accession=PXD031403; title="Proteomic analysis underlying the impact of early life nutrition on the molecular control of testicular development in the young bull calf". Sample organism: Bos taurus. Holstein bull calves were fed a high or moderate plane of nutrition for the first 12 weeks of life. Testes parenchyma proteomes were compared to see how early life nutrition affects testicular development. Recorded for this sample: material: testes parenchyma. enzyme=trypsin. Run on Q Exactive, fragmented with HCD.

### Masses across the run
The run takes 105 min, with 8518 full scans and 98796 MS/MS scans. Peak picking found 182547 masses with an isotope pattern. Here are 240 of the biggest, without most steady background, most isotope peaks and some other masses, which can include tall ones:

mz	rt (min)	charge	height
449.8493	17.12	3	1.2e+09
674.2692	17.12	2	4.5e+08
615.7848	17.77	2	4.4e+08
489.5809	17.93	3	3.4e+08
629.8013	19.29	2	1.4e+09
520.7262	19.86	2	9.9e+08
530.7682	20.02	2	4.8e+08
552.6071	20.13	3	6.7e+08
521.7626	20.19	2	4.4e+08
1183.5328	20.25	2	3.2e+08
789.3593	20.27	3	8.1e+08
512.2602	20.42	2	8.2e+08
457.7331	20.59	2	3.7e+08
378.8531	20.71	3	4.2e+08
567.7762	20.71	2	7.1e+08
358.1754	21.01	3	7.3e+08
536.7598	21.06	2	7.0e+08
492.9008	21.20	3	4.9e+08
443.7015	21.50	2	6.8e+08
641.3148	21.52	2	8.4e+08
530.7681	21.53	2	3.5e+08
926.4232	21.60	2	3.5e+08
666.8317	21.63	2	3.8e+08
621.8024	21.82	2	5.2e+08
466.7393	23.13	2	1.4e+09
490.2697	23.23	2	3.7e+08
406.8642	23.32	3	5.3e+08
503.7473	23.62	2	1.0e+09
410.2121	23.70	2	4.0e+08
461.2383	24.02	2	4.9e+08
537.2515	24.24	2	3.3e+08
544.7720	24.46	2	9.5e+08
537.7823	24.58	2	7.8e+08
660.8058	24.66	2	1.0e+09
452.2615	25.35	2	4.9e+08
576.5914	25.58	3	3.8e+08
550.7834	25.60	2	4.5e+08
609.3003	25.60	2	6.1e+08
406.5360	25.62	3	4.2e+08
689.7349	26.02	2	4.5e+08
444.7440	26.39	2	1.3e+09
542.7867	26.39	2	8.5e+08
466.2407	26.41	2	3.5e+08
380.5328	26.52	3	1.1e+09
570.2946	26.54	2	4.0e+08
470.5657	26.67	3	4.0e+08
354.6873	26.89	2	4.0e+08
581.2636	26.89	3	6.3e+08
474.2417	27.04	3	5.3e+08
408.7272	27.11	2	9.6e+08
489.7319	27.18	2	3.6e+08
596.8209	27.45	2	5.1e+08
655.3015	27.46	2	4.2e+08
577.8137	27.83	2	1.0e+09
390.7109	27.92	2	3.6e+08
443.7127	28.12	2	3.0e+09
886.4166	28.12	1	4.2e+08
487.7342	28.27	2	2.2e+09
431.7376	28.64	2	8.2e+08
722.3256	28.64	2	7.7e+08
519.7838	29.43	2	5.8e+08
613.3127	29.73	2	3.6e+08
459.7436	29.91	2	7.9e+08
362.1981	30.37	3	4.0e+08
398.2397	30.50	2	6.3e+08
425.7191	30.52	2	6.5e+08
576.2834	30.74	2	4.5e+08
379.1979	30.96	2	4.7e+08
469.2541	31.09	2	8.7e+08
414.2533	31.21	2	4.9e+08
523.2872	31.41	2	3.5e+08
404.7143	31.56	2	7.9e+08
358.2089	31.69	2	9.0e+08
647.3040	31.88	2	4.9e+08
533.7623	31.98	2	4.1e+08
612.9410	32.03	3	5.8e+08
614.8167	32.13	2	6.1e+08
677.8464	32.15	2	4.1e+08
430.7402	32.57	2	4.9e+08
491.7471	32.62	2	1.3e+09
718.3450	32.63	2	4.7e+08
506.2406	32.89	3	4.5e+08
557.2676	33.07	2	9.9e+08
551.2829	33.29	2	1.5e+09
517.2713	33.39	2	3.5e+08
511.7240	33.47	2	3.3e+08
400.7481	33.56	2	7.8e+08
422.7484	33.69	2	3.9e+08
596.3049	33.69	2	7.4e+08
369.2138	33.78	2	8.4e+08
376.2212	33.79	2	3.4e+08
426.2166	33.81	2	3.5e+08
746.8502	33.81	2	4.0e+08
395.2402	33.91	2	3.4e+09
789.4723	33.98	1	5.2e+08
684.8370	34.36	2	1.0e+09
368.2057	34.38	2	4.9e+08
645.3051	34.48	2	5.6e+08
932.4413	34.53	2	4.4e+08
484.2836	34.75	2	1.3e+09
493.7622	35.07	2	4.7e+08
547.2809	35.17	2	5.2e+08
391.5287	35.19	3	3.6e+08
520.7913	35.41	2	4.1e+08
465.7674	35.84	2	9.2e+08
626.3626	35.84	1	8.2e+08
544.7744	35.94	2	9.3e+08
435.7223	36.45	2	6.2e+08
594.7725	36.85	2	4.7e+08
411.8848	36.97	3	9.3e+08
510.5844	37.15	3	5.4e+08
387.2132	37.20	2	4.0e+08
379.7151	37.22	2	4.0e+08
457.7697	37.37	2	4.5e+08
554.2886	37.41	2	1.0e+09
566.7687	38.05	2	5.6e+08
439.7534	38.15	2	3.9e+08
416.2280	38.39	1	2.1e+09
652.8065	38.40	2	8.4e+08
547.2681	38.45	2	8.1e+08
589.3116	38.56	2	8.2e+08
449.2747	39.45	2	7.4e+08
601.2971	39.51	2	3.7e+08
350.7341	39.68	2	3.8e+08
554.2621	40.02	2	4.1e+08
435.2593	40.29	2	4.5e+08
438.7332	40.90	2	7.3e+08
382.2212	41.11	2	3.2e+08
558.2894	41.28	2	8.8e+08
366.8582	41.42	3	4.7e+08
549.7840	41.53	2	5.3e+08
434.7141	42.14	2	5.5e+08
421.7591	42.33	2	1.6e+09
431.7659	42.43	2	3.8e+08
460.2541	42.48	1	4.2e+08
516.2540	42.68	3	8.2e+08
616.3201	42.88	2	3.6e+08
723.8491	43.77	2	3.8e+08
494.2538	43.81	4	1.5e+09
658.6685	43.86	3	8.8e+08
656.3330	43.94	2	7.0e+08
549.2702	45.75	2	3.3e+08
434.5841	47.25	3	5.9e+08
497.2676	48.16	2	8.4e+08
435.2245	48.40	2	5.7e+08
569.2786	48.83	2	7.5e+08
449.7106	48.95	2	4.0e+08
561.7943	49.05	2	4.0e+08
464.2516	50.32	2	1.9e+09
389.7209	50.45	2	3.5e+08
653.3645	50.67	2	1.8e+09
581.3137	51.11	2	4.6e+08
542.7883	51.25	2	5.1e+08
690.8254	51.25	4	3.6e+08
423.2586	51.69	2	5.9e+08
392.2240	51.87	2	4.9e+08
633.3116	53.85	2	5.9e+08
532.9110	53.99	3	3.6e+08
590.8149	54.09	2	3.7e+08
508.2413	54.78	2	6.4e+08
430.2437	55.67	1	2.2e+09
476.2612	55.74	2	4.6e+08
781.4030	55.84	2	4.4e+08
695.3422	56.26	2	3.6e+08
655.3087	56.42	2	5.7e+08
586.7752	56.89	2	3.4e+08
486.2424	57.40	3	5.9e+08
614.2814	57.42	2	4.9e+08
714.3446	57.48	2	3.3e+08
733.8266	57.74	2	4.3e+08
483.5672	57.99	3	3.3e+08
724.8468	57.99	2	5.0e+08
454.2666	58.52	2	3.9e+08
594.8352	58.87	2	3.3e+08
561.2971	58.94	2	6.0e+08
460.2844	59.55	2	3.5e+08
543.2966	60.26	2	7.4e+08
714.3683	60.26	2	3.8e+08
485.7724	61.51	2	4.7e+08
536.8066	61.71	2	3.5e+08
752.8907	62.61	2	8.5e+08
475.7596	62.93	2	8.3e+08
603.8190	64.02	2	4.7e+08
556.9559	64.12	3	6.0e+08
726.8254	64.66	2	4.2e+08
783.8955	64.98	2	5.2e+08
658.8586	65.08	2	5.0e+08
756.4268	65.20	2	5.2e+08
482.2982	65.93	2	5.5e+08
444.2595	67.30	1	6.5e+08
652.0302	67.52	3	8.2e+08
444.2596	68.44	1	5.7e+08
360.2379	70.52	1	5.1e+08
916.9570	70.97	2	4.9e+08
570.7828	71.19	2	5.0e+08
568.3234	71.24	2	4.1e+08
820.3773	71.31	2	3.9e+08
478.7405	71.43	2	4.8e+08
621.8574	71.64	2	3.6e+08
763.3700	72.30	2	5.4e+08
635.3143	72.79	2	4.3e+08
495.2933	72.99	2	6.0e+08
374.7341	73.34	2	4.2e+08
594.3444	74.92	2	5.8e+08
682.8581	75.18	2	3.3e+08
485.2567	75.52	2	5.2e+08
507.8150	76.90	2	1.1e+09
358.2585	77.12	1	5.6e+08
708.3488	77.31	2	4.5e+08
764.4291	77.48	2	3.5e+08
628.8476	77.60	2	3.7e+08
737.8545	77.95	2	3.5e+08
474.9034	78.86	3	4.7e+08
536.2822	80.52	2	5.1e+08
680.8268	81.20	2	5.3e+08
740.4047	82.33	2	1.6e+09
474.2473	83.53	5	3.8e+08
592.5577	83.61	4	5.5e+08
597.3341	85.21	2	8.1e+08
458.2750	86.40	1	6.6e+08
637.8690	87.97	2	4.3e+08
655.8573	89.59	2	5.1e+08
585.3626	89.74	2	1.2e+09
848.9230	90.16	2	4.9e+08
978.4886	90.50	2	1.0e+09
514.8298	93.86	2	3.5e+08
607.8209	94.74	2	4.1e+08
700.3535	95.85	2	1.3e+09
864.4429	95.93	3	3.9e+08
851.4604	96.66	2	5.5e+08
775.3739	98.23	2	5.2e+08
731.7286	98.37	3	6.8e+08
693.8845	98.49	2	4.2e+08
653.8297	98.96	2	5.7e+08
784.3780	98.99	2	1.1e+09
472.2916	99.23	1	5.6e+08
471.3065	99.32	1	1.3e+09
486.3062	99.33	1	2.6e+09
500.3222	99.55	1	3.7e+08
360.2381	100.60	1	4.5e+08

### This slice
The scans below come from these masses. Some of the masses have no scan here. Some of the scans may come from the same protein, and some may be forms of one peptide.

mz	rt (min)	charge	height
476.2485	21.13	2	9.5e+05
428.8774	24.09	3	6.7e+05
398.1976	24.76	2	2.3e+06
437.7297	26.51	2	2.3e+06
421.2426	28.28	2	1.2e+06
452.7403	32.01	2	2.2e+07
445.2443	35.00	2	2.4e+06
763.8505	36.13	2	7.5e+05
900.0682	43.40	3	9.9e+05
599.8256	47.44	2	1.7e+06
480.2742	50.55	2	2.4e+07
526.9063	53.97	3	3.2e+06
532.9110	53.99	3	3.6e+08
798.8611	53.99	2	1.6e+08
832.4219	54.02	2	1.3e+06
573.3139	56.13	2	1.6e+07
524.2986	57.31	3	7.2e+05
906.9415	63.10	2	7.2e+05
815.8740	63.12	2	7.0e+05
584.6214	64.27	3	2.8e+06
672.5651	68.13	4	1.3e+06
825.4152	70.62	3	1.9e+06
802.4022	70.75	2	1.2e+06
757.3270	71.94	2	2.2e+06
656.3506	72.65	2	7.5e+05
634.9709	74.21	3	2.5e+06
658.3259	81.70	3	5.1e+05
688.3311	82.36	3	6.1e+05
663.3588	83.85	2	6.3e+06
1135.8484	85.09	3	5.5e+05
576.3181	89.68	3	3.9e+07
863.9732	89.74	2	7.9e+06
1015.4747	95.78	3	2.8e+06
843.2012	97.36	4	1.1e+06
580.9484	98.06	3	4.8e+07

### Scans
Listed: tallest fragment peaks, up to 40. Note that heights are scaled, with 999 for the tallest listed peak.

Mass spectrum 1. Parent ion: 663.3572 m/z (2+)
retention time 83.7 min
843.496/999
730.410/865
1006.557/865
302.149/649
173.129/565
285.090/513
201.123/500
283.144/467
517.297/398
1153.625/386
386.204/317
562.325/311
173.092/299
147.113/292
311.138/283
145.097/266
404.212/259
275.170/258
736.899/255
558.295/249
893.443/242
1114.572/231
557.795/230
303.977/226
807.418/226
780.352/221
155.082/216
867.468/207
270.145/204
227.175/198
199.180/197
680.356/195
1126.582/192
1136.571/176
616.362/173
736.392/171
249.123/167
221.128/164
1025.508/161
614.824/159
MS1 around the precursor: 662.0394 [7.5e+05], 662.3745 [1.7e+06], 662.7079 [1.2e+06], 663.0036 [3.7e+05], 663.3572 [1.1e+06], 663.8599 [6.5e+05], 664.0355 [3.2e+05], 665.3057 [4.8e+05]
Sequences that fit: {"ATFYLNVLEQK": 0.99}
From: Coatomer subunit gamma-1 (COPG1, P53620)
Assignments: a2 (145.10) | y1 (147.11) | b2-H2O (155.08) | b2 (173.09) | internal-TF-CO (221.13) | internal-TF (249.12) | y2 (275.17) | internal-FY-CO (283.14) | b3-H2O (302.15) | internal-FY (311.14) | y3-H2O (386.20) | y3 (404.21) | y4 (517.30) | y5 (616.36) | y6 (730.41) | y7 (843.50) | y8 (1006.56) | y9 (1153.63)

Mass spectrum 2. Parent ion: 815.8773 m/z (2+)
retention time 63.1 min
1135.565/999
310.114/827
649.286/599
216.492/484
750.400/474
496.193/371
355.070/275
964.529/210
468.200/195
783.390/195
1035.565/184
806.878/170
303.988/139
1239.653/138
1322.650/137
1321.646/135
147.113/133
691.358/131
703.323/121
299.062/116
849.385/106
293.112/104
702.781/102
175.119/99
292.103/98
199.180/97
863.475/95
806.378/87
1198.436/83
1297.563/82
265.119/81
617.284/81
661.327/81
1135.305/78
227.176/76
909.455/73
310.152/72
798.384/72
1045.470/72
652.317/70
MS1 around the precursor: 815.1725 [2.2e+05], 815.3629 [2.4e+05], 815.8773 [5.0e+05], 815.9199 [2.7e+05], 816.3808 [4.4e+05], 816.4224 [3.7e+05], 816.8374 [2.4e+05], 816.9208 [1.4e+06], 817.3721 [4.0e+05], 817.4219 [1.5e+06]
Sequences that fit: {"DGHWPEAFSQVTEK": 0.90}
From: Probable RNA-binding protein EIF1AD (EIF1AD, Q58CY2)
Assignments: y1 (147.11) | b3-H2O (292.10) | b3 (310.11) | a4 (468.20) | b4 (496.19) | y11-H2O++ (652.32) | y11++ (661.33) | y6 (691.36) | precursor-H2O++ (806.88) | y8 (909.46) | y10 (1135.57) | y11 (1321.65) | y11 13C (1322.65)

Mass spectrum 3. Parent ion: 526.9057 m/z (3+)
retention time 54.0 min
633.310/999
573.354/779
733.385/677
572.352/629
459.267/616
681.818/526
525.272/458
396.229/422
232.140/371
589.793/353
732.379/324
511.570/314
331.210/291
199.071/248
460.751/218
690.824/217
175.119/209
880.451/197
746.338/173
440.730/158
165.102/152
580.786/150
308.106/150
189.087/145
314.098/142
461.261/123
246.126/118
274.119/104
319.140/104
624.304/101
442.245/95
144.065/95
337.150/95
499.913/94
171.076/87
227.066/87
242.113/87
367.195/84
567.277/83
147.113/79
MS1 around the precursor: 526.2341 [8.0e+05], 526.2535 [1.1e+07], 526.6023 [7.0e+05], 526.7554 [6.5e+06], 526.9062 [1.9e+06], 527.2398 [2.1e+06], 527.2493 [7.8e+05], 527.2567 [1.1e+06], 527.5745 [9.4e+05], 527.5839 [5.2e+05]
Sequences that fit: {"DT[Dehydrated]DSEEEIREAFR": 0.35, "DTD[Dehydrated]SEEEIREAFR": 0.25, "D[Dehydrated]TDSEEEIREAFR": 0.20, "DTDS[Dehydrated]EEEIREAFR": 0.05}
Positional isomers that this scan does not fully resolve.
From: Calmodulin (CALM, P62157)
Assignments (best match): a2 (171.08) | y1 (175.12) | b2 (199.07) | b3 (314.10) | y6++ (396.23) | y7++ (460.75) | y8++ (525.27) | y9-H2O++ (580.79) | y9++ (589.79) | y10-H2O++ (624.30) | y10++ (633.31) | y11-H2O++ (681.82) | y11++ (690.82)

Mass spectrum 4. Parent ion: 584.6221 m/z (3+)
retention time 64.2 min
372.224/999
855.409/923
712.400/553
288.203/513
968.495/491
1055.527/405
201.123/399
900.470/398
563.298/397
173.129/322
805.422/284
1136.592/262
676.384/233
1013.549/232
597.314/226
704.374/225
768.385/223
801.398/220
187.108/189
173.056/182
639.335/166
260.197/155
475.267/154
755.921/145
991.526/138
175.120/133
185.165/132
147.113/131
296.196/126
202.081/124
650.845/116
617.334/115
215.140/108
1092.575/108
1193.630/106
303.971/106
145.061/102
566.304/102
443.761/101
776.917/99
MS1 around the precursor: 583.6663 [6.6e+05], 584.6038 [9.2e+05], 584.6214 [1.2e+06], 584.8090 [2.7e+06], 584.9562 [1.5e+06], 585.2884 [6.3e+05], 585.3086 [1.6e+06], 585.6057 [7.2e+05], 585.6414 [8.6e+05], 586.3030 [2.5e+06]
Sequences that fit: {"DGDGTITTK[Carboxymethyl]ELGTVMR": 0.75}
From: Calmodulin (CALM, P62157), if the peptide is right
Assignments: a2 (145.06) | b2 (173.06) | y1 (175.12) | y5 (563.30) | y10++ (597.31) | y6 (676.38) | y12++ (704.37) | y7 (805.42) | y8 (991.53) | y9 (1092.58) | y10 (1193.63)

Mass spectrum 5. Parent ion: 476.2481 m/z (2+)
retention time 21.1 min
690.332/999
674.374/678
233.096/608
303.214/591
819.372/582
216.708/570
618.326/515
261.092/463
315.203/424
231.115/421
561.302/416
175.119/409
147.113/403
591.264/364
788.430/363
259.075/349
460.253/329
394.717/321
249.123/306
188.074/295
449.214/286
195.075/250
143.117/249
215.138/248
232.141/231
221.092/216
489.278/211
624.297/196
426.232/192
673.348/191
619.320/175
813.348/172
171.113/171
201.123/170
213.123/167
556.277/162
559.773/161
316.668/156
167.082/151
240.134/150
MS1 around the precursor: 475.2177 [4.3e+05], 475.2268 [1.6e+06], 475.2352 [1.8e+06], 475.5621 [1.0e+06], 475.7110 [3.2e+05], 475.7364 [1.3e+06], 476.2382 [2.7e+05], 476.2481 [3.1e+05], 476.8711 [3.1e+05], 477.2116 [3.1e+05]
Sequences that fit: {"YGIEADKR": 0.99}
From: Hematopoietic lineage cell-specific protein (HCLS1, A0AAA9T1U4)
Assignments: y1 (175.12) | b2 (221.09) | y2 (303.21) | y7++ (394.72) | y4 (489.28) | y5 (618.33) | y7 (788.43)

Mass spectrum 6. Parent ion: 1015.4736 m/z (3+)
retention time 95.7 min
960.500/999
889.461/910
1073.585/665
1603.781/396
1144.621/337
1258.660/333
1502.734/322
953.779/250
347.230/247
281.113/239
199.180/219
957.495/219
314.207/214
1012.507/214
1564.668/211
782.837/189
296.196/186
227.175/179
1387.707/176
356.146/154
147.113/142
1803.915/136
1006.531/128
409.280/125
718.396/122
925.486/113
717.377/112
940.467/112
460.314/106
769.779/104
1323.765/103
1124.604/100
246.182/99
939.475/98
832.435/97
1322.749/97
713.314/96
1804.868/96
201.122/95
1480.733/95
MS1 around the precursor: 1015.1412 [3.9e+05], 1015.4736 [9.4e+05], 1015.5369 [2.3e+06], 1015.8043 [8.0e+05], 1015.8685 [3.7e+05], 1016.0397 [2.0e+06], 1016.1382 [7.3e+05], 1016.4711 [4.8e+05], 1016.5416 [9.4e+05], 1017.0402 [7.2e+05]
Sequences that fit: {"HGFELVELSPEELPEEDDDFPESTGVK": 0.60}
From: Alpha- and gamma-adaptin-binding protein p34 (AAGAB, A0AAA9SMG5), if the peptide is right
Assignments: y1 (147.11) | y2 (246.18) | y7 (717.38) | y14++ (782.84) | b8 (925.49) | b9 (1012.51) | b13 (1480.73) | y14 (1564.67)
Probably co-isolated: LISLTDENALAGNEELTVK (2+), giving b2 (227.18) | b3 (314.21) | y3 (347.23) | y4 (460.31) | y6 (718.40) | y8 (889.46) | b9 (957.50) | y9 (960.50) | y10 (1073.59) | y11 (1144.62) | y12 (1258.66) | y13 (1387.71) | y14 (1502.73) | y15 (1603.78)

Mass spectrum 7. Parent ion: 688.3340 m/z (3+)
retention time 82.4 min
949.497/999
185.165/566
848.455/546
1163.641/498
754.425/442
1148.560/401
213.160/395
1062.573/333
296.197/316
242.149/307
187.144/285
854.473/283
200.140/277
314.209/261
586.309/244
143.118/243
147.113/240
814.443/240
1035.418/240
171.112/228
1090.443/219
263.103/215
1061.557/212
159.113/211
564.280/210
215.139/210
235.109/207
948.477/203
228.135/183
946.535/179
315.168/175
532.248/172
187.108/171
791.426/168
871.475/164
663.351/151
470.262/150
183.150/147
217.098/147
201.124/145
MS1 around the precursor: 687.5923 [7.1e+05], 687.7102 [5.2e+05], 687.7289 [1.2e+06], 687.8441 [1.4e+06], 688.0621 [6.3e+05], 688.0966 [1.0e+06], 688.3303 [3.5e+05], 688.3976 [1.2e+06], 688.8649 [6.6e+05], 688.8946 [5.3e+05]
Sequences that fit: {"TTQVPQFILDDC[Carbamidomethyl]IQNDR": 0.60}
From: ATP-dependent RNA helicase A (DHX9, Q28141), if the peptide is right
Assignments: y4 (532.25) | y8 (1035.42)
Probably co-isolated: SVQLDGLVWGSSK (2+), giving y1 (147.11) | b2 (187.11) | b3 (315.17) | y5 (564.28) | y9 (948.48) | y10 (1061.56)

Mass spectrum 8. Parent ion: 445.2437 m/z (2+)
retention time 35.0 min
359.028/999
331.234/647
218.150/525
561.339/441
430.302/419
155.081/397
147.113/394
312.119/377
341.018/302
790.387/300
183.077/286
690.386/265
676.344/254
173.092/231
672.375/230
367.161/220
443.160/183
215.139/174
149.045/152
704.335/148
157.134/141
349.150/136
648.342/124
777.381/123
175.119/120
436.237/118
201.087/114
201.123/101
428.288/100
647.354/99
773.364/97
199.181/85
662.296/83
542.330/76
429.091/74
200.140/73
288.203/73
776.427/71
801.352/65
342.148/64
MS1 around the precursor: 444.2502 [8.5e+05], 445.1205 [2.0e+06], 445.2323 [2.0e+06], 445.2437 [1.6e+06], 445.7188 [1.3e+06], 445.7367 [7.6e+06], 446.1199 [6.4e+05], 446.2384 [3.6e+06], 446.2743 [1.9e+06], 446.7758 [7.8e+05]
Sequences that fit: {"M[Oxidation]SLNPIAK": 0.99}
From: Rho GTPase-activating protein 36 (ARHGAP36, A7MB27)
Assignments: y1 (147.11) | y2-H2O (200.14) | y2-NH3 (201.12) | y2 (218.15) | y3 (331.23) | y4 (428.29) | precursor-H2O++ (436.24) | y5 (542.33)

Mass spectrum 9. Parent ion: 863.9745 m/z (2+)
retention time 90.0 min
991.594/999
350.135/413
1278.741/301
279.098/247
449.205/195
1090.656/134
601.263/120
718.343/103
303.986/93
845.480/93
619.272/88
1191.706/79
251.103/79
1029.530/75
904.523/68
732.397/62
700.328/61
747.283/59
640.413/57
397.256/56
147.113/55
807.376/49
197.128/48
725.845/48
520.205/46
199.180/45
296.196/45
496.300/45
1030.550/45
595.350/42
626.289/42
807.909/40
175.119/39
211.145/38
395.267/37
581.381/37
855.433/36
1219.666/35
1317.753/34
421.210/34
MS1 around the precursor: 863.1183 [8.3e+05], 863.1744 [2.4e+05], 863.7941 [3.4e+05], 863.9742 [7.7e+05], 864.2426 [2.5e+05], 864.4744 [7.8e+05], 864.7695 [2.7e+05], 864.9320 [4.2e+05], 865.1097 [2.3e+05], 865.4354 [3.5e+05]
Sequences that fit: {"DYAVSTVPVVDALHLK": 0.99}
From: N(G),N(G)-dimethylarginine dimethylaminohydrolase 1 (DDAH1, P56965)
Assignments: y1 (147.11) | internal-VP (197.13) | a2 (251.10) | b2 (279.10) | internal-VPV (296.20) | b3 (350.14) | internal-VPVV (395.27) | y3 (397.26) | a4 (421.21) | b4 (449.21) | y9++ (496.30) | y5 (581.38) | b6-H2O (619.27) | b7-H2O (718.34) | y9 (991.59) | y10 (1090.66) | y11 (1191.71) | y12 (1278.74)

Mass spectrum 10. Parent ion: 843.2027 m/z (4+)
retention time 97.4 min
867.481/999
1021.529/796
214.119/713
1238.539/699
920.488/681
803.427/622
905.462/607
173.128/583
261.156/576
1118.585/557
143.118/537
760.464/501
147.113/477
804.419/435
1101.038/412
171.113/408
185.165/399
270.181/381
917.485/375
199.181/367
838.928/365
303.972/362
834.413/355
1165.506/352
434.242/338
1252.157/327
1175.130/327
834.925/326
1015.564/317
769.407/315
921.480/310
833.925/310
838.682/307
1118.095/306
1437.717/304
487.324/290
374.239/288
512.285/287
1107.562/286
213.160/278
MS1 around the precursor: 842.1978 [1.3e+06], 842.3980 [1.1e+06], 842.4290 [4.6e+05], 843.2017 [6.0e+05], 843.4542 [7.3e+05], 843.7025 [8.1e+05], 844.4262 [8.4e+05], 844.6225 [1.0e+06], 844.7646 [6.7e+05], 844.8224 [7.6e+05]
Sequences that fit: {"LKDHM[Oxidation]LIPVSNSELEKVDGLLTC[Carbamidomethyl]SSVLINK picked at isotope +1": 0.75, "LKDHM[Oxidation]LIPVSN[Deamidated]SELEKVDGLLTC[Carbamidomethyl]SSVLINK": 0.15}
A deamidated peptide is hard to tell from a heavier isotope of the unmodified one.
From: N(G),N(G)-dimethylarginine dimethylaminohydrolase 1 (DDAH1, P56965)
Assignments (best match): y1 (147.11) | y2 (261.16) | y3 (374.24) | b7++ (434.24) | y4 (487.32) | y7 (760.46) | y21+++ (769.41) | precursor-NH3++++ (838.68) | precursor-NH3++++ 13C (838.93) | b7 (867.48) | b16-NH3++ (917.49) | y8 (920.49) | y9 (1021.53) | b20++ (1118.10)

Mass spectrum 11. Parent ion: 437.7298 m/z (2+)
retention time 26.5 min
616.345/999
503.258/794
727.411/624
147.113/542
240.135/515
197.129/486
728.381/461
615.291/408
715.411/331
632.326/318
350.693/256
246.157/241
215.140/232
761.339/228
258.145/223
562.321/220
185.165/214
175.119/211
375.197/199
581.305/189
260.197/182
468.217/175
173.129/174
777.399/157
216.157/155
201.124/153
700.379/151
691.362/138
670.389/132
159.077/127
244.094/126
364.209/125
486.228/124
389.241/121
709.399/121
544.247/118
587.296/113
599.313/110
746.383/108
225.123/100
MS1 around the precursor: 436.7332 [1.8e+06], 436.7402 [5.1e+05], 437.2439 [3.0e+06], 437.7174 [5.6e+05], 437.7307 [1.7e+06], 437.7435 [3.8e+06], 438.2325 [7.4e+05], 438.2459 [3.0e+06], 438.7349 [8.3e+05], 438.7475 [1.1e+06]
Sequences that fit: {"EIQDLEK": 0.35, "EIDQLEK": 0.20}
Another sequence also explains some of the peaks.
Assignments (best match): y1 (147.11) | a2 (215.14) | b2-H2O (225.12) | y2-H2O (258.15) | y6-H2O++ (364.21) | y3 (389.24) | b4-H2O (468.22) | b4 (486.23) | b5 (599.31) | y5-NH3 (615.29) | y5 (632.33) | y6-H2O (727.41) | y6-NH3 (728.38)

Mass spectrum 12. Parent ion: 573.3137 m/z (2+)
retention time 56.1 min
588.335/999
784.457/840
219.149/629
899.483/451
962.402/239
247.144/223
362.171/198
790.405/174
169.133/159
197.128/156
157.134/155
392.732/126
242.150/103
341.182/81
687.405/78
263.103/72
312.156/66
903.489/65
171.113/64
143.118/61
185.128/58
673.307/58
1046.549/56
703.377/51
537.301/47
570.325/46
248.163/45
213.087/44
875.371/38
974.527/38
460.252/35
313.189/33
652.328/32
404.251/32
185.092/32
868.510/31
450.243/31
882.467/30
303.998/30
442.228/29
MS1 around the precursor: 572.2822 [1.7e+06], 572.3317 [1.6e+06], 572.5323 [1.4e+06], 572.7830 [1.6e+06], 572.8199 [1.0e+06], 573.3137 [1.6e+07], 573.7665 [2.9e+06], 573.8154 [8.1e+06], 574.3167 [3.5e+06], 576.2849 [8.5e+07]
Sequences that fit: {"VFDPVPSGVTK": 0.99}
From: ATP-dependent RNA helicase A (DHX9, Q28141)
Assignments: internal-PV-CO (169.13) | internal-PS (185.09) | internal-PV (197.13) | internal-DP (213.09) | a2 (219.15) | b2 (247.14) | y2 (248.16) | internal-FD (263.10) | internal-DPV (312.16) | internal-VPSG (341.18) | b3 (362.17) | y8++ (392.73) | y4 (404.25) | internal-PSGVT (442.23) | y9++ (450.24) | internal-PVPSGV (537.30) | y6-H2O (570.33) | y6 (588.34) | y7 (687.41) | y8 (784.46) | y9 (899.48) | y10 (1046.55)

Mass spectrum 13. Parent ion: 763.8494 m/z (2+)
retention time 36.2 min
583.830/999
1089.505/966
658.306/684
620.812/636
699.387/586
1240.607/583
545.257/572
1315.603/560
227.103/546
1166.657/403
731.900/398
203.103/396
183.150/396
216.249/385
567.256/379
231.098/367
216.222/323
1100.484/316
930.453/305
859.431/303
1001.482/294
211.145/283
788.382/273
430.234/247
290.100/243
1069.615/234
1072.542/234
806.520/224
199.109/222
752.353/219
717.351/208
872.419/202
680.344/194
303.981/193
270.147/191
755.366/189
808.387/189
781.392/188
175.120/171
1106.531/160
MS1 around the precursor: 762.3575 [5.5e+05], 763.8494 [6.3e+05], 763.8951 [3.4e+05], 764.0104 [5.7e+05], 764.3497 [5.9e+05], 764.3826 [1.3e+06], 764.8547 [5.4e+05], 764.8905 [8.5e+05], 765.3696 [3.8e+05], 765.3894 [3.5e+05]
Sequences that fit: {"AGLGGAGDM[Oxidation]TLSM[Oxidation]TGR": 0.90}
From: Coiled-coil domain containing 9 (CCDC9, F6QX85)
Assignments: y1 (175.12) | y5 (567.26) | y6 (680.34) | y7 (781.39) | y10 (1100.48)

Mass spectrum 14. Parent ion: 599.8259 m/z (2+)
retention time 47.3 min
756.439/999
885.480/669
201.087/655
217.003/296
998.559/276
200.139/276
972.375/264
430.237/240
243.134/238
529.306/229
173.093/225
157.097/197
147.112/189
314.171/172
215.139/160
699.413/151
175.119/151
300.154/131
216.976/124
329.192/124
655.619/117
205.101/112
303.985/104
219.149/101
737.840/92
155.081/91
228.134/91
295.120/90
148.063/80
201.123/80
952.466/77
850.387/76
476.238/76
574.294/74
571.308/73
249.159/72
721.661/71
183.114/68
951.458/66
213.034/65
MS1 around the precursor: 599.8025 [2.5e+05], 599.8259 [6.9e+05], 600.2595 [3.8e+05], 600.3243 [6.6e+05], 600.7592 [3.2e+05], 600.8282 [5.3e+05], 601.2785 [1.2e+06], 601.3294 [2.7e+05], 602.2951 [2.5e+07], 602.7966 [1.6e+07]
Sequences that fit: {"AELEGVAVTGPR": 0.99}
From: Coiled-coil domain containing 9 (CCDC9, F6QX85)
Assignments: internal-GP (155.08) | internal-GV (157.10) | a2 (173.09) | y1 (175.12) | internal-VT-H2O (183.11) | b2 (201.09) | internal-VT (201.12) | internal-EL-CO (215.14) | internal-GVA (228.13) | internal-EL (243.13) | internal-LEG (300.15) | b3 (314.17) | y3 (329.19) | y4 (430.24) | y5 (529.31) | y7 (699.41) | y8 (756.44) | y9 (885.48) | y10 (998.56)

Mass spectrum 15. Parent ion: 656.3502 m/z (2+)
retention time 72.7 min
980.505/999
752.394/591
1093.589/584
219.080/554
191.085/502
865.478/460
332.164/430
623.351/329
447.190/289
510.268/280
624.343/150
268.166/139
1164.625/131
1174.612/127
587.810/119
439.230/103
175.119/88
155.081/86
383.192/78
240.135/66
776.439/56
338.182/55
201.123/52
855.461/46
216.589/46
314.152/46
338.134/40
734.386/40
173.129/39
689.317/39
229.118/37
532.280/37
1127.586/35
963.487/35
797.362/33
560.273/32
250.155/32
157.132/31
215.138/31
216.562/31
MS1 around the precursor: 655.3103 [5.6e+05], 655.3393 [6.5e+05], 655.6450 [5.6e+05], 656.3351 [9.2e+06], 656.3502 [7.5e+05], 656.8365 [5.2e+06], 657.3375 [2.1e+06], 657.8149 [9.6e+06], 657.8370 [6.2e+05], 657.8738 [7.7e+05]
Sequences that fit: {"LANSAFAVDLYK": 0.60}
From: Serpin B5 (SERPINB5, A0A3Q1NF64), if the peptide is right
Assignments: a2 (157.13) | b5-H2O (439.23) | y7 (855.46) | y10 (1127.59)
Probably co-isolated: M[Oxidation]ALDIEIATYR (2+), giving y1 (175.12) | b2 (219.08) | b3 (332.16) | y2 (338.18) | b4 (447.19) | y4 (510.27) | b5 (560.27) | y5 (623.35) | b6 (689.32) | y6 (752.39) | y7 (865.48) | y8 (980.51) | y9 (1093.59) | y10 (1164.63)

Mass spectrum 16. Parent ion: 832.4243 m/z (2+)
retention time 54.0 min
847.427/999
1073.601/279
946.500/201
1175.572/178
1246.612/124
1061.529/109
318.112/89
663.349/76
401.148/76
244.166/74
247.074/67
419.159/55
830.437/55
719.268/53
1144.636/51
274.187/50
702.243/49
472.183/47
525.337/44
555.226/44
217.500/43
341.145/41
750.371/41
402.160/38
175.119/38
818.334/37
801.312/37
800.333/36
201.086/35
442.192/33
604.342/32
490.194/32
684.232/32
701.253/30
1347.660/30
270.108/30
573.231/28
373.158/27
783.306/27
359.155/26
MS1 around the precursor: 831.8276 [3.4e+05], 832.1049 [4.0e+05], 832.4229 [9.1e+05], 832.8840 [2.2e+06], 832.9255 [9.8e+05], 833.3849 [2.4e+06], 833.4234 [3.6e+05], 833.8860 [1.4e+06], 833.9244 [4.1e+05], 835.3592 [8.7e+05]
Sequences that fit: {"EAMSTAPEPPQPALPK": 0.90}
From: Coiled-coil domain containing 9 (CCDC9, F6QX85)
Assignments: b2 (201.09) | y2 (244.17) | b4-H2O (401.15) | b4 (419.16) | y5 (525.34) | b6-H2O (573.23) | y10 (1073.60) | y11 (1144.64)

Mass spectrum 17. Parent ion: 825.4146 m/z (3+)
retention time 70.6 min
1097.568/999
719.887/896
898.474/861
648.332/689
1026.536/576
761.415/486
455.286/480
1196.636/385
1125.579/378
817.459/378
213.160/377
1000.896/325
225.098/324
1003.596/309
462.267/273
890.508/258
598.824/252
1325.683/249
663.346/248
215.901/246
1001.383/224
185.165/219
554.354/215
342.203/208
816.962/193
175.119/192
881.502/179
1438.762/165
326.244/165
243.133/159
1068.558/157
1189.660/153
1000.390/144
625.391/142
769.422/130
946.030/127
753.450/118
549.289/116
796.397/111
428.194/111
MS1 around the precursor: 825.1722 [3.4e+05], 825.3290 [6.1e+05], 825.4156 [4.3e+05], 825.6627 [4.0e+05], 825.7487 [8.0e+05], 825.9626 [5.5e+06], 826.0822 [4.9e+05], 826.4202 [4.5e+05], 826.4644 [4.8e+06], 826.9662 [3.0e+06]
Sequences that fit: {"SHDDEEGAGNPLILEQDRPLLR": 0.60}
From: Rho GTPase-activating protein 36 (ARHGAP36, A7MB27), if the peptide is right
Assignments: y1 (175.12) | b2 (225.10) | y21+++ (796.40) | y14++ (817.46) | y16++ (881.50) | y17++ (946.03) | y20++ (1125.58)
Probably co-isolated: LVLEVAQHLGESTVR (2+), giving b2 (213.16) | b3 (326.24) | b4 (455.29) | y4 (462.27) | b5 (554.35) | b6 (625.39) | y6 (648.33) | b7 (753.45) | y7 (761.42) | b8 (890.51) | y8 (898.47) | b9 (1003.60) | y9 (1026.54) | y10 (1097.57) | b11 (1189.66) | y11 (1196.64) | y12 (1325.68) | y13 (1438.76)

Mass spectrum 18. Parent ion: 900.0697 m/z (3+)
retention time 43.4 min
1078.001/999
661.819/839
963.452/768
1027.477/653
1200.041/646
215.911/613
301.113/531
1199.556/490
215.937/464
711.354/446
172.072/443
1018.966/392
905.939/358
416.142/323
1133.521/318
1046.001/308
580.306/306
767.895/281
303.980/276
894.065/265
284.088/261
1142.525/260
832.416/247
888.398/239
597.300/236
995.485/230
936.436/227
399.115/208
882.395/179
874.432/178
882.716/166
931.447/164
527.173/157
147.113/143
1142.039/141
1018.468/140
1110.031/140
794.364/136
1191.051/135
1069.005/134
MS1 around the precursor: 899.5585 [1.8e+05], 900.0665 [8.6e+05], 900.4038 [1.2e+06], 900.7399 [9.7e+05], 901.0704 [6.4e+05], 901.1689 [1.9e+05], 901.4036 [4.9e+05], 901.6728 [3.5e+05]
Sequences that fit: {"NGEDQTQDM[Oxidation]ELVETRPSGDGTFQK": 0.99}
From: Ig-like domain-containing protein (F1N4Y5)
Assignments: y1 (147.11) | b2 (172.07) | b3-NH3 (284.09) | b3 (301.11) | b4-NH3 (399.12) | b4 (416.14) | b5-NH3 (527.17) | y5 (580.31) | y11++ (597.30) | y12++ (661.82) | y13++ (711.35) | y14++ (767.90) | y15++ (832.42) | precursor-H2O+++ (894.07) | y16++ (905.94) | y17-CH4SO++ (931.45) | y9 (936.44) | y17++ (963.45) | y18-CH4SO++ (995.49) | y18-H2O++ (1018.47) | y18-NH3++ (1018.97) | y18++ (1027.48) | y19-CH4SO++ (1046.00) | y19-H2O++ (1069.01) | y19++ (1078.00) | y20-CH4SO++ (1110.03) | y20-NH3++ (1133.52) | y20++ (1142.04) | y21-NH3++ (1191.05) | y21++ (1199.56)

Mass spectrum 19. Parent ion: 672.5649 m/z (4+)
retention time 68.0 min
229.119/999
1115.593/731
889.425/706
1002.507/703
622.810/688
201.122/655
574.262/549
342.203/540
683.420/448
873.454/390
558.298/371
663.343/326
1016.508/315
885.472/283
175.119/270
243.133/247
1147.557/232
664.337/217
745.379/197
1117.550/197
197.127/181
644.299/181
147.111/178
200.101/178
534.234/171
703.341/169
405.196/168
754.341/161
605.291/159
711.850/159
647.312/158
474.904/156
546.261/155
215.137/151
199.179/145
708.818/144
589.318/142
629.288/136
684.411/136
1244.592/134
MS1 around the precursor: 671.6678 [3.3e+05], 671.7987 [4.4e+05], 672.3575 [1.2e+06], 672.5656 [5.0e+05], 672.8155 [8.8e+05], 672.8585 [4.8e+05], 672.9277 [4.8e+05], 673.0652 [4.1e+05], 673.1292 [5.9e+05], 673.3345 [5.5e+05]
Sequences that fit: {"HSSVYPTQEELEAVQNM[Oxidation]VSHTER": 0.60}
From: Interleukin enhancer binding factor 3 (ILF3, F1MMA0), if the peptide is right
Assignments: y1 (175.12) | y3 (405.20) | a5 (546.26) | b5 (574.26) | y5 (629.29) | y11++ (644.30) | y12++ (708.82) | b7-H2O (754.34)

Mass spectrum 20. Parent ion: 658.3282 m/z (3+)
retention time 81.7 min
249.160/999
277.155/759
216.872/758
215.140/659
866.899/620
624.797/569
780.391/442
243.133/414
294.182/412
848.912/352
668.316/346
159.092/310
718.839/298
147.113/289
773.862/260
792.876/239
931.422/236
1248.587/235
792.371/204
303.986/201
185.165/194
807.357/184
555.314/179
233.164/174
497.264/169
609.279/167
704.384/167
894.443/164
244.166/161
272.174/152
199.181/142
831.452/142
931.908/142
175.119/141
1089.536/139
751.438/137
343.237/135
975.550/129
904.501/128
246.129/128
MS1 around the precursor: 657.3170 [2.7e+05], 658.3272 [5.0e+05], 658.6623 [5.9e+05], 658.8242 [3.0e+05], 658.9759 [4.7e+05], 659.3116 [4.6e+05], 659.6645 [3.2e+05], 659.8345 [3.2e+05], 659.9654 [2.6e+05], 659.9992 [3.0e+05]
Sequences that fit: {"YLLFTSPEQNPWGHQR": 0.99}
From: Amine oxidase (AOC1, Q3MHQ1)
Assignments: immonium W (159.09) | y1 (175.12) | a2 (249.16) | b2 (277.16) | y4 (497.26) | y10++ (624.80) | y11++ (668.32) | y12++ (718.84) | y6 (780.39) | y13++ (792.37) | y13++ 13C (792.88) | y14++ (848.91) | y10 (1248.59)

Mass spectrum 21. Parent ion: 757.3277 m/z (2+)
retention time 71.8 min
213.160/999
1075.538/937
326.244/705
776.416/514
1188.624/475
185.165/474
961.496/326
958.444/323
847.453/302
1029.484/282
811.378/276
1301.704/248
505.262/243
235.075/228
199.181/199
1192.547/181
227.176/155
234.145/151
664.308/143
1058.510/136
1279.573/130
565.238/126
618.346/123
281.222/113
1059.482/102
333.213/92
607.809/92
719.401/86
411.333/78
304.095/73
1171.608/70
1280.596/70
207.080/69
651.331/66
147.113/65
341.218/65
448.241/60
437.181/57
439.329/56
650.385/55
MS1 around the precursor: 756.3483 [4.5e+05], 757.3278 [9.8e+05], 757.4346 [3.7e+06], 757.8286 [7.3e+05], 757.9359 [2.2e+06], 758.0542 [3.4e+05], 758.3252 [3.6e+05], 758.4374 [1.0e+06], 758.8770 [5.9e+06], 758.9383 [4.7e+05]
Sequences that fit: {"M[Oxidation]SSYAFFVQ[Deamidated]TC[Carbamidomethyl]R": 0.85}
From: High mobility group protein B1 (HMGB1, P10103) (or a close relative)
Assignments: a2 (207.08) | b2 (235.08) | b3-H2O (304.10) | y4 (565.24) | y5 (664.31) | y6 (811.38) | y7 (958.44) | y8 (1029.48) | y9 (1192.55) | y10 (1279.57)

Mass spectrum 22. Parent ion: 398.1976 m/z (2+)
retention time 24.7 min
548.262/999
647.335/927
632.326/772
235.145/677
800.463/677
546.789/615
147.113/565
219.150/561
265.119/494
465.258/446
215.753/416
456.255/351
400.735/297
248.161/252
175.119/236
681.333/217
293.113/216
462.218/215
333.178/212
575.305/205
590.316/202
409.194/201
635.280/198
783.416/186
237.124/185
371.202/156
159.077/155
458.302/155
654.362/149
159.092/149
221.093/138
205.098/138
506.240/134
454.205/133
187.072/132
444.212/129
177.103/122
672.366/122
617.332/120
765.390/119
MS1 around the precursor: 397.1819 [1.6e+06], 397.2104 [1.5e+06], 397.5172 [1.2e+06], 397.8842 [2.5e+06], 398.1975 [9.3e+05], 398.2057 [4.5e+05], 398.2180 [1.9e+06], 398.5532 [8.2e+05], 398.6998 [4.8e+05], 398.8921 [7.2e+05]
Against scan 5, the neutral mass is about 156.10 Da lighter. Recurring here: that scan's b2. Shifted by that mass: scan 5's y2 to 147.11 (y1 here), y4 to 333.18 (y3 here), y5 to 462.22 (y4 here), y7 to 632.33 (y6 here).
Sequences that fit: {"YGIEADK": 0.99}
From: Hematopoietic lineage cell-specific protein (HCLS1, A0AAA9T1U4)
Assignments: y1 (147.11) | b2 (221.09) | y3 (333.18) | y4-H2O (444.21) | y4 (462.22) | y5 (575.31) | y6 (632.33)

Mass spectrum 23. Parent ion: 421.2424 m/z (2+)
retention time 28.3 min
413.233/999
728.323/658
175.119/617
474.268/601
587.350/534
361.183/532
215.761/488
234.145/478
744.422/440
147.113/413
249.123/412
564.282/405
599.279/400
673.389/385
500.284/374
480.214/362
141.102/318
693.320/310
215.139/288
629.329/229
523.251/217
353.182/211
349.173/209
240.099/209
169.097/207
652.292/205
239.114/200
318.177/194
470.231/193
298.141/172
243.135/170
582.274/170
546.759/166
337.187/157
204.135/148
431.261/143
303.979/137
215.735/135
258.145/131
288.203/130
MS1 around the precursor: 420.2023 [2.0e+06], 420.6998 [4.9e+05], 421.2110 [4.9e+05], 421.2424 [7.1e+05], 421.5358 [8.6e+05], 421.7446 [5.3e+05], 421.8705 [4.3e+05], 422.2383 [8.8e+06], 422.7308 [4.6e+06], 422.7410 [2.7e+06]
Sequences that fit: {"PAEILNGK": 0.99}
From: C-1-tetrahydrofolate synthase, cytoplasmic (MTHFD1, A4FUD0)
Assignments: a2 (141.10) | y1 (147.11) | b2 (169.10) | y2 (204.14) | b3 (298.14) | y3 (318.18) | y4 (431.26) | y6 (673.39) | y7 (744.42)

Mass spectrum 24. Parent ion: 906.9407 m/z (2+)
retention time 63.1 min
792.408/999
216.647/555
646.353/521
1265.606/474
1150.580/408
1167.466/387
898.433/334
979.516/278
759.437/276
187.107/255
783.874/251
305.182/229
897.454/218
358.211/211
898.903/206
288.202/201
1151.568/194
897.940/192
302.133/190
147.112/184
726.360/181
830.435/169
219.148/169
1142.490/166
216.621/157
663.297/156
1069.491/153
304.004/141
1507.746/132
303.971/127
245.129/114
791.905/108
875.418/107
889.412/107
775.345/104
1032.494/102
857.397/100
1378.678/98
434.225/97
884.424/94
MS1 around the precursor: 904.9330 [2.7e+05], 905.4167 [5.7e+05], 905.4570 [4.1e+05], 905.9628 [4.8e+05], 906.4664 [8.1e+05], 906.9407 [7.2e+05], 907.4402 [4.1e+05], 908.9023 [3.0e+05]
Sequences that fit: {"VFDK[Carboxymethyl]DGNGYISAAELR": 0.75}
From: Calmodulin (CALM, P62157), if the peptide is right
Assignments: a2 (219.15) | y2 (288.20) | y6 (646.35) | b5 (663.30) | y13++ (726.36) | y7 (759.44) | y14-NH3++ (775.35) | y14++ (783.87) | y15++ (857.40) | precursor-H2O++ (897.94) | precursor-NH3++ (898.43) | y9 (979.52) | y11 (1150.58) | y12 (1265.61)

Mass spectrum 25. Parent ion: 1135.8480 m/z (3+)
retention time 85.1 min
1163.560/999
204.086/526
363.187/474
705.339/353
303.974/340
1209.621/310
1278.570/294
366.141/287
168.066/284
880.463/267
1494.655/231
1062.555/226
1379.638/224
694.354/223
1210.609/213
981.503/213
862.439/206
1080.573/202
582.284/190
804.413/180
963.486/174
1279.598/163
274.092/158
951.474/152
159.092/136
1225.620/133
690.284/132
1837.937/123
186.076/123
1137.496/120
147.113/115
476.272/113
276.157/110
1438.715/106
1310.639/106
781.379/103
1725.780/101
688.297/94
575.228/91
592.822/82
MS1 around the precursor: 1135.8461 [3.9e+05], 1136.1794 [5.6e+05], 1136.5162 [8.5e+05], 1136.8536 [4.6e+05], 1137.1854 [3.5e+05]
Sequences that fit: {"SVVGHDVSVTVETQGDDWDTDPDFVNDISEK": 0.99}
From: Hematopoietic lineage cell-specific protein (HCLS1, A0AAA9T1U4)
Assignments: y1 (147.11) | immonium W (159.09) | y2 (276.16) | y3 (363.19) | y4 (476.27) | y10++ (582.28) | internal-PDFVND (688.30) | b7 (694.35) | y6 (705.34) | b8 (781.38) | y7 (804.41) | b9-H2O (862.44) | b9 (880.46) | y8 (951.47) | b10-H2O (963.49) | b10 (981.50) | b11-H2O (1062.56) | b11 (1080.57) | y10 (1163.56) | b12 (1209.62) | y11 (1278.57) | b13 (1310.64) | y12 (1379.64) | b14 (1438.72) | y13 (1494.66) | b17 (1725.78)

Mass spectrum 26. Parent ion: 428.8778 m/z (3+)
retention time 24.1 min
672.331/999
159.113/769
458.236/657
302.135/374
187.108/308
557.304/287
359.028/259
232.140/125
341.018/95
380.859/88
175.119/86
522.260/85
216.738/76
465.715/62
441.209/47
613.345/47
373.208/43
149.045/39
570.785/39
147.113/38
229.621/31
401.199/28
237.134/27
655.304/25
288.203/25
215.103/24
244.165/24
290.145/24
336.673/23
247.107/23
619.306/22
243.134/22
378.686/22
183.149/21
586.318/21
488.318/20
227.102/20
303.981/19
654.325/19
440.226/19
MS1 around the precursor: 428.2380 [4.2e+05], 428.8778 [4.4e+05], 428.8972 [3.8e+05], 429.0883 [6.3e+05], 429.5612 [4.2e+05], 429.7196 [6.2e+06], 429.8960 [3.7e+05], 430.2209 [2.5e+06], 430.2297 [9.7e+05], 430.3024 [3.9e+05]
Sequences that fit: {"SGPLEEPERDR": 0.99}
From: Coiled-coil domain containing 9 (CCDC9, F6QX85)
Assignments: y1 (175.12) | y2 (290.15) | y5++ (336.67) | y9+++ (380.86) | y6++ (401.20) | y7++ (465.72) | y8++ (522.26) | y9++ (570.79) | y5-H2O (654.33) | y5-NH3 (655.30) | y5 (672.33)

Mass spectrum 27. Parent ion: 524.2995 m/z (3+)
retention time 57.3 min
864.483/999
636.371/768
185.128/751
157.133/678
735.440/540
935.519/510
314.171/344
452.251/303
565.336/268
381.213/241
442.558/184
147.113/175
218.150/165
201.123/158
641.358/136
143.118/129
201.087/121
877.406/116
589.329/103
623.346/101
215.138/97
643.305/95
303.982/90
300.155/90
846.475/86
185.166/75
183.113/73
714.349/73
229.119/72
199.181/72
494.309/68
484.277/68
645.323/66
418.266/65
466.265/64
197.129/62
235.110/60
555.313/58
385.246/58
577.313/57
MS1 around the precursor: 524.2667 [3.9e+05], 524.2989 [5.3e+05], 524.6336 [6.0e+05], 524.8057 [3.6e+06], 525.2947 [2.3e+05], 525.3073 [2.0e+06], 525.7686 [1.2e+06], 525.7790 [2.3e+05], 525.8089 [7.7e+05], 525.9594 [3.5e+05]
Sequences that fit: {"ELRLEPSNTLTVAK": 0.90}
From: Amine oxidase (AOC1, Q3MHQ1)
Assignments: y1 (147.11) | y2-NH3 (201.12) | a2 (215.14) | y2 (218.15) | y4 (418.27) | b4-H2O (494.31) | b10++ (577.31) | b5-H2O (623.35) | b5 (641.36)

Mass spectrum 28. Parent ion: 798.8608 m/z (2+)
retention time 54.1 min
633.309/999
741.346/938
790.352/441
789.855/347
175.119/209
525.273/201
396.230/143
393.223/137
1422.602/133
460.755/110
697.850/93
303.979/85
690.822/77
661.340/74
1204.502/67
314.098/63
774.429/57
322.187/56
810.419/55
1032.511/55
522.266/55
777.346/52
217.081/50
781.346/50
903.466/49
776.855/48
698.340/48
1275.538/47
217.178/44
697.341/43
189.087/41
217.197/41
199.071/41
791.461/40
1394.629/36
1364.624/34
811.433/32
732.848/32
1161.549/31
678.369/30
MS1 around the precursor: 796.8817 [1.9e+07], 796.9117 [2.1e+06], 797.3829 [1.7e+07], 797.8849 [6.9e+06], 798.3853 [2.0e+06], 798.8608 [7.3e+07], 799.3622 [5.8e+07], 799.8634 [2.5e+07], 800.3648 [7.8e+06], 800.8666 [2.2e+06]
Sequences that fit: {"DTDSEEEIREAFR": 0.99}
From: Calmodulin (CALM, P62157)
Assignments: y1 (175.12) | a2 (189.09) | b2-H2O (199.07) | b2 (217.08) | b3-H2O (314.10) | y2 (322.19) | y3 (393.22) | y6++ (396.23) | y7++ (460.76) | y4 (522.27) | y8++ (525.27) | y10++ (633.31) | y5-NH3 (661.34) | y5 (678.37) | y11++ (690.82) | y12++ (741.35) | y6-NH3 (774.43) | precursor-H2O++ (789.86) | precursor-NH3++ (790.35) | y7-NH3 (903.47) | y8-NH3 (1032.51) | y9-NH3 (1161.55) | b10 (1204.50) | b11 (1275.54) | b12 (1422.60)

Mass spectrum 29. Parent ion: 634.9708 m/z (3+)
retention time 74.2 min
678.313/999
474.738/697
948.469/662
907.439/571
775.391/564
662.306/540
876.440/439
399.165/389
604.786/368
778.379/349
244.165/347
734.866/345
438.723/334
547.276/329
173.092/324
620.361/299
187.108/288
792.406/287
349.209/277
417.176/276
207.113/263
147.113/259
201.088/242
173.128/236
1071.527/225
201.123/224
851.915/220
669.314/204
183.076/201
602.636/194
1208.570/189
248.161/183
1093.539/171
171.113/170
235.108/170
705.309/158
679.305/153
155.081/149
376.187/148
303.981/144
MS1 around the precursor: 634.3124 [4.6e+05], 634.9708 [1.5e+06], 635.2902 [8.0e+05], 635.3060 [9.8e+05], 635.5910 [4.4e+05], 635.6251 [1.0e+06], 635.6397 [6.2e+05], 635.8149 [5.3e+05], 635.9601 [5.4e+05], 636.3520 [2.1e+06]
Sequences that fit: {"EAFSLFDK[Carboxymethyl]DGDGTITTK": 0.75}
From: Calmodulin (CALM, P62157), if the peptide is right
Assignments: y1 (147.11) | a2 (173.09) | internal-SL-CO (173.13) | b2-H2O (183.08) | b2 (201.09) | internal-SL (201.12) | internal-FS-CO (207.11) | internal-FS (235.11) | y2 (248.16) | y3 (349.21) | internal-LFD (376.19) | b4-H2O (417.18) | y10++ (547.28) | y11++ (604.79) | y6 (620.36) | y12-H2O++ (669.31) | y12++ (678.31) | y13++ (734.87) | y8-NH3 (775.39) | y14++ (778.38) | y8 (792.41) | y15++ (851.92) | y9 (907.44) | y10 (1093.54) | y11 (1208.57)

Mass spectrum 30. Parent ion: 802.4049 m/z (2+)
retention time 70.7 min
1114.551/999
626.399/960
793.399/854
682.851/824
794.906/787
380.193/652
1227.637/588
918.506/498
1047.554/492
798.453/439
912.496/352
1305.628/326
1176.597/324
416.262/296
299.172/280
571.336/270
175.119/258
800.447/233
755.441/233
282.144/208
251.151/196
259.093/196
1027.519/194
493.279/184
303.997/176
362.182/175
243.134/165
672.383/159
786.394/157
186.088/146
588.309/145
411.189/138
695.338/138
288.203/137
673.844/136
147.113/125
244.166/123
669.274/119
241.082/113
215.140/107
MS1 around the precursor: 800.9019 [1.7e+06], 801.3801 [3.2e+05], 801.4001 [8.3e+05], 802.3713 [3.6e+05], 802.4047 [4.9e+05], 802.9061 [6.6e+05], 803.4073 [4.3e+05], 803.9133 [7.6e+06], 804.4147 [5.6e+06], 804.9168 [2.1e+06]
Sequences that fit: {"QGLEEEYEPQLLR": 0.99}
From: SYNC protein (SYNC, A8E4L9)
Assignments: y1 (175.12) | b2 (186.09) | b3-NH3 (282.14) | y2 (288.20) | b3 (299.17) | b4-NH3 (411.19) | y5 (626.40) | b6-NH3 (669.27) | y6 (755.44) | precursor-H2O++ (793.40) | y7 (918.51) | y8 (1047.55) | y9 (1176.60) | y10 (1305.63)

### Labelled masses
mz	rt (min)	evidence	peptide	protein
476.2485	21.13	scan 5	YGIEADKR	HCLS1
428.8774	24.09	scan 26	SGPLEEPERDR	CCDC9
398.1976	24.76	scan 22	YGIEADK	HCLS1
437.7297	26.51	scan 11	EIQDLEK (only a guess)	-
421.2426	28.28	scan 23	PAEILNGK	MTHFD1
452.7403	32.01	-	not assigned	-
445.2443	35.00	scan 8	M[Oxidation]SLNPIAK	ARHGAP36
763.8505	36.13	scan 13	AGLGGAGDM[Oxidation]TLSM[Oxidation]TGR	CCDC9
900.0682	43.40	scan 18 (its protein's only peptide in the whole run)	NGEDQTQDM[Oxidation]ELVETRPSGDGTFQK	Ig-like domain-containing protein (F1N4Y5) (rests on one peptide)
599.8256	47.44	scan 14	AELEGVAVTGPR	CCDC9
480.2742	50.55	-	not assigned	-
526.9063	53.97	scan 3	DT[Dehydrated]DSEEEIREAFR (site uncertain)	CALM
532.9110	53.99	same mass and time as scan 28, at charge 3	DTDSEEEIREAFR	CALM
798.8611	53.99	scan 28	DTDSEEEIREAFR	CALM
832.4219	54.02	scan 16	EAMSTAPEPPQPALPK	CCDC9
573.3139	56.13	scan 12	VFDPVPSGVTK	DHX9
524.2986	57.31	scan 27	ELRLEPSNTLTVAK	AOC1
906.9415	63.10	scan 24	VFDK[Carboxymethyl]DGNGYISAAELR (uncertain)	CALM, if the peptide is right
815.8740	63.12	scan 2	DGHWPEAFSQVTEK	EIF1AD
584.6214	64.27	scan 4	DGDGTITTK[Carboxymethyl]ELGTVMR (uncertain)	CALM, if the peptide is right
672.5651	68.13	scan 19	HSSVYPTQEELEAVQNM[Oxidation]VSHTER (uncertain)	ILF3, if the peptide is right
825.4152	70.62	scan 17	SHDDEEGAGNPLILEQDRPLLR (uncertain)	ARHGAP36, if the peptide is right
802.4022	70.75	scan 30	QGLEEEYEPQLLR	SYNC
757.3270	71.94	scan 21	M[Oxidation]SSYAFFVQ[Deamidated]TC[Carbamidomethyl]R	HMGB1 (or a close relative)
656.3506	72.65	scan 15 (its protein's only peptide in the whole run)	LANSAFAVDLYK (uncertain)	SERPINB5, if the peptide is right (rests on one peptide)
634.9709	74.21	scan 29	EAFSLFDK[Carboxymethyl]DGDGTITTK (uncertain)	CALM, if the peptide is right
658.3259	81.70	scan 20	YLLFTSPEQNPWGHQR	AOC1
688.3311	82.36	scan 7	TTQVPQFILDDC[Carbamidomethyl]IQNDR (uncertain)	DHX9, if the peptide is right
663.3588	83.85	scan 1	ATFYLNVLEQK	COPG1
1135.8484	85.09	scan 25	SVVGHDVSVTVETQGDDWDTDPDFVNDISEK	HCLS1
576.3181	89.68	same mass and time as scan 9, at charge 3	DYAVSTVPVVDALHLK	DDAH1
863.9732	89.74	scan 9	DYAVSTVPVVDALHLK	DDAH1
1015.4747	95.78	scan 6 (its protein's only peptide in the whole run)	HGFELVELSPEELPEEDDDFPESTGVK (uncertain)	AAGAB, if the peptide is right (rests on one peptide)
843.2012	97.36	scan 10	LKDHM[Oxidation]LIPVSNSELEKVDGLLTC[Carbamidomethyl]SSVLINK picked at isotope +1 (uncertain)	DDAH1
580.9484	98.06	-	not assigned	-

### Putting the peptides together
- Scans 5, 22 and 25: 3 peptides of Hematopoietic lineage cell-specific protein (HCLS1, A0AAA9T1U4). These scans cover residues 40-70 and 197-204 of its 521 residues.
- Scans 9 and 10: 2 peptides of N(G),N(G)-dimethylarginine dimethylaminohydrolase 1 (DDAH1, P56965). These scans cover residues 160-175 and 252-281 of its 285 residues.
- Scans 13, 14, 16 and 26: 4 peptides of Coiled-coil domain containing 9 (CCDC9, F6QX85). These scans cover residues 45-56, 199-209, 241-256 and 368-383 of its 583 residues.
- Scans 20 and 27: 2 peptides of Amine oxidase (AOC1, Q3MHQ1). These scans cover residues 58-71 and 579-594 of its 755 residues.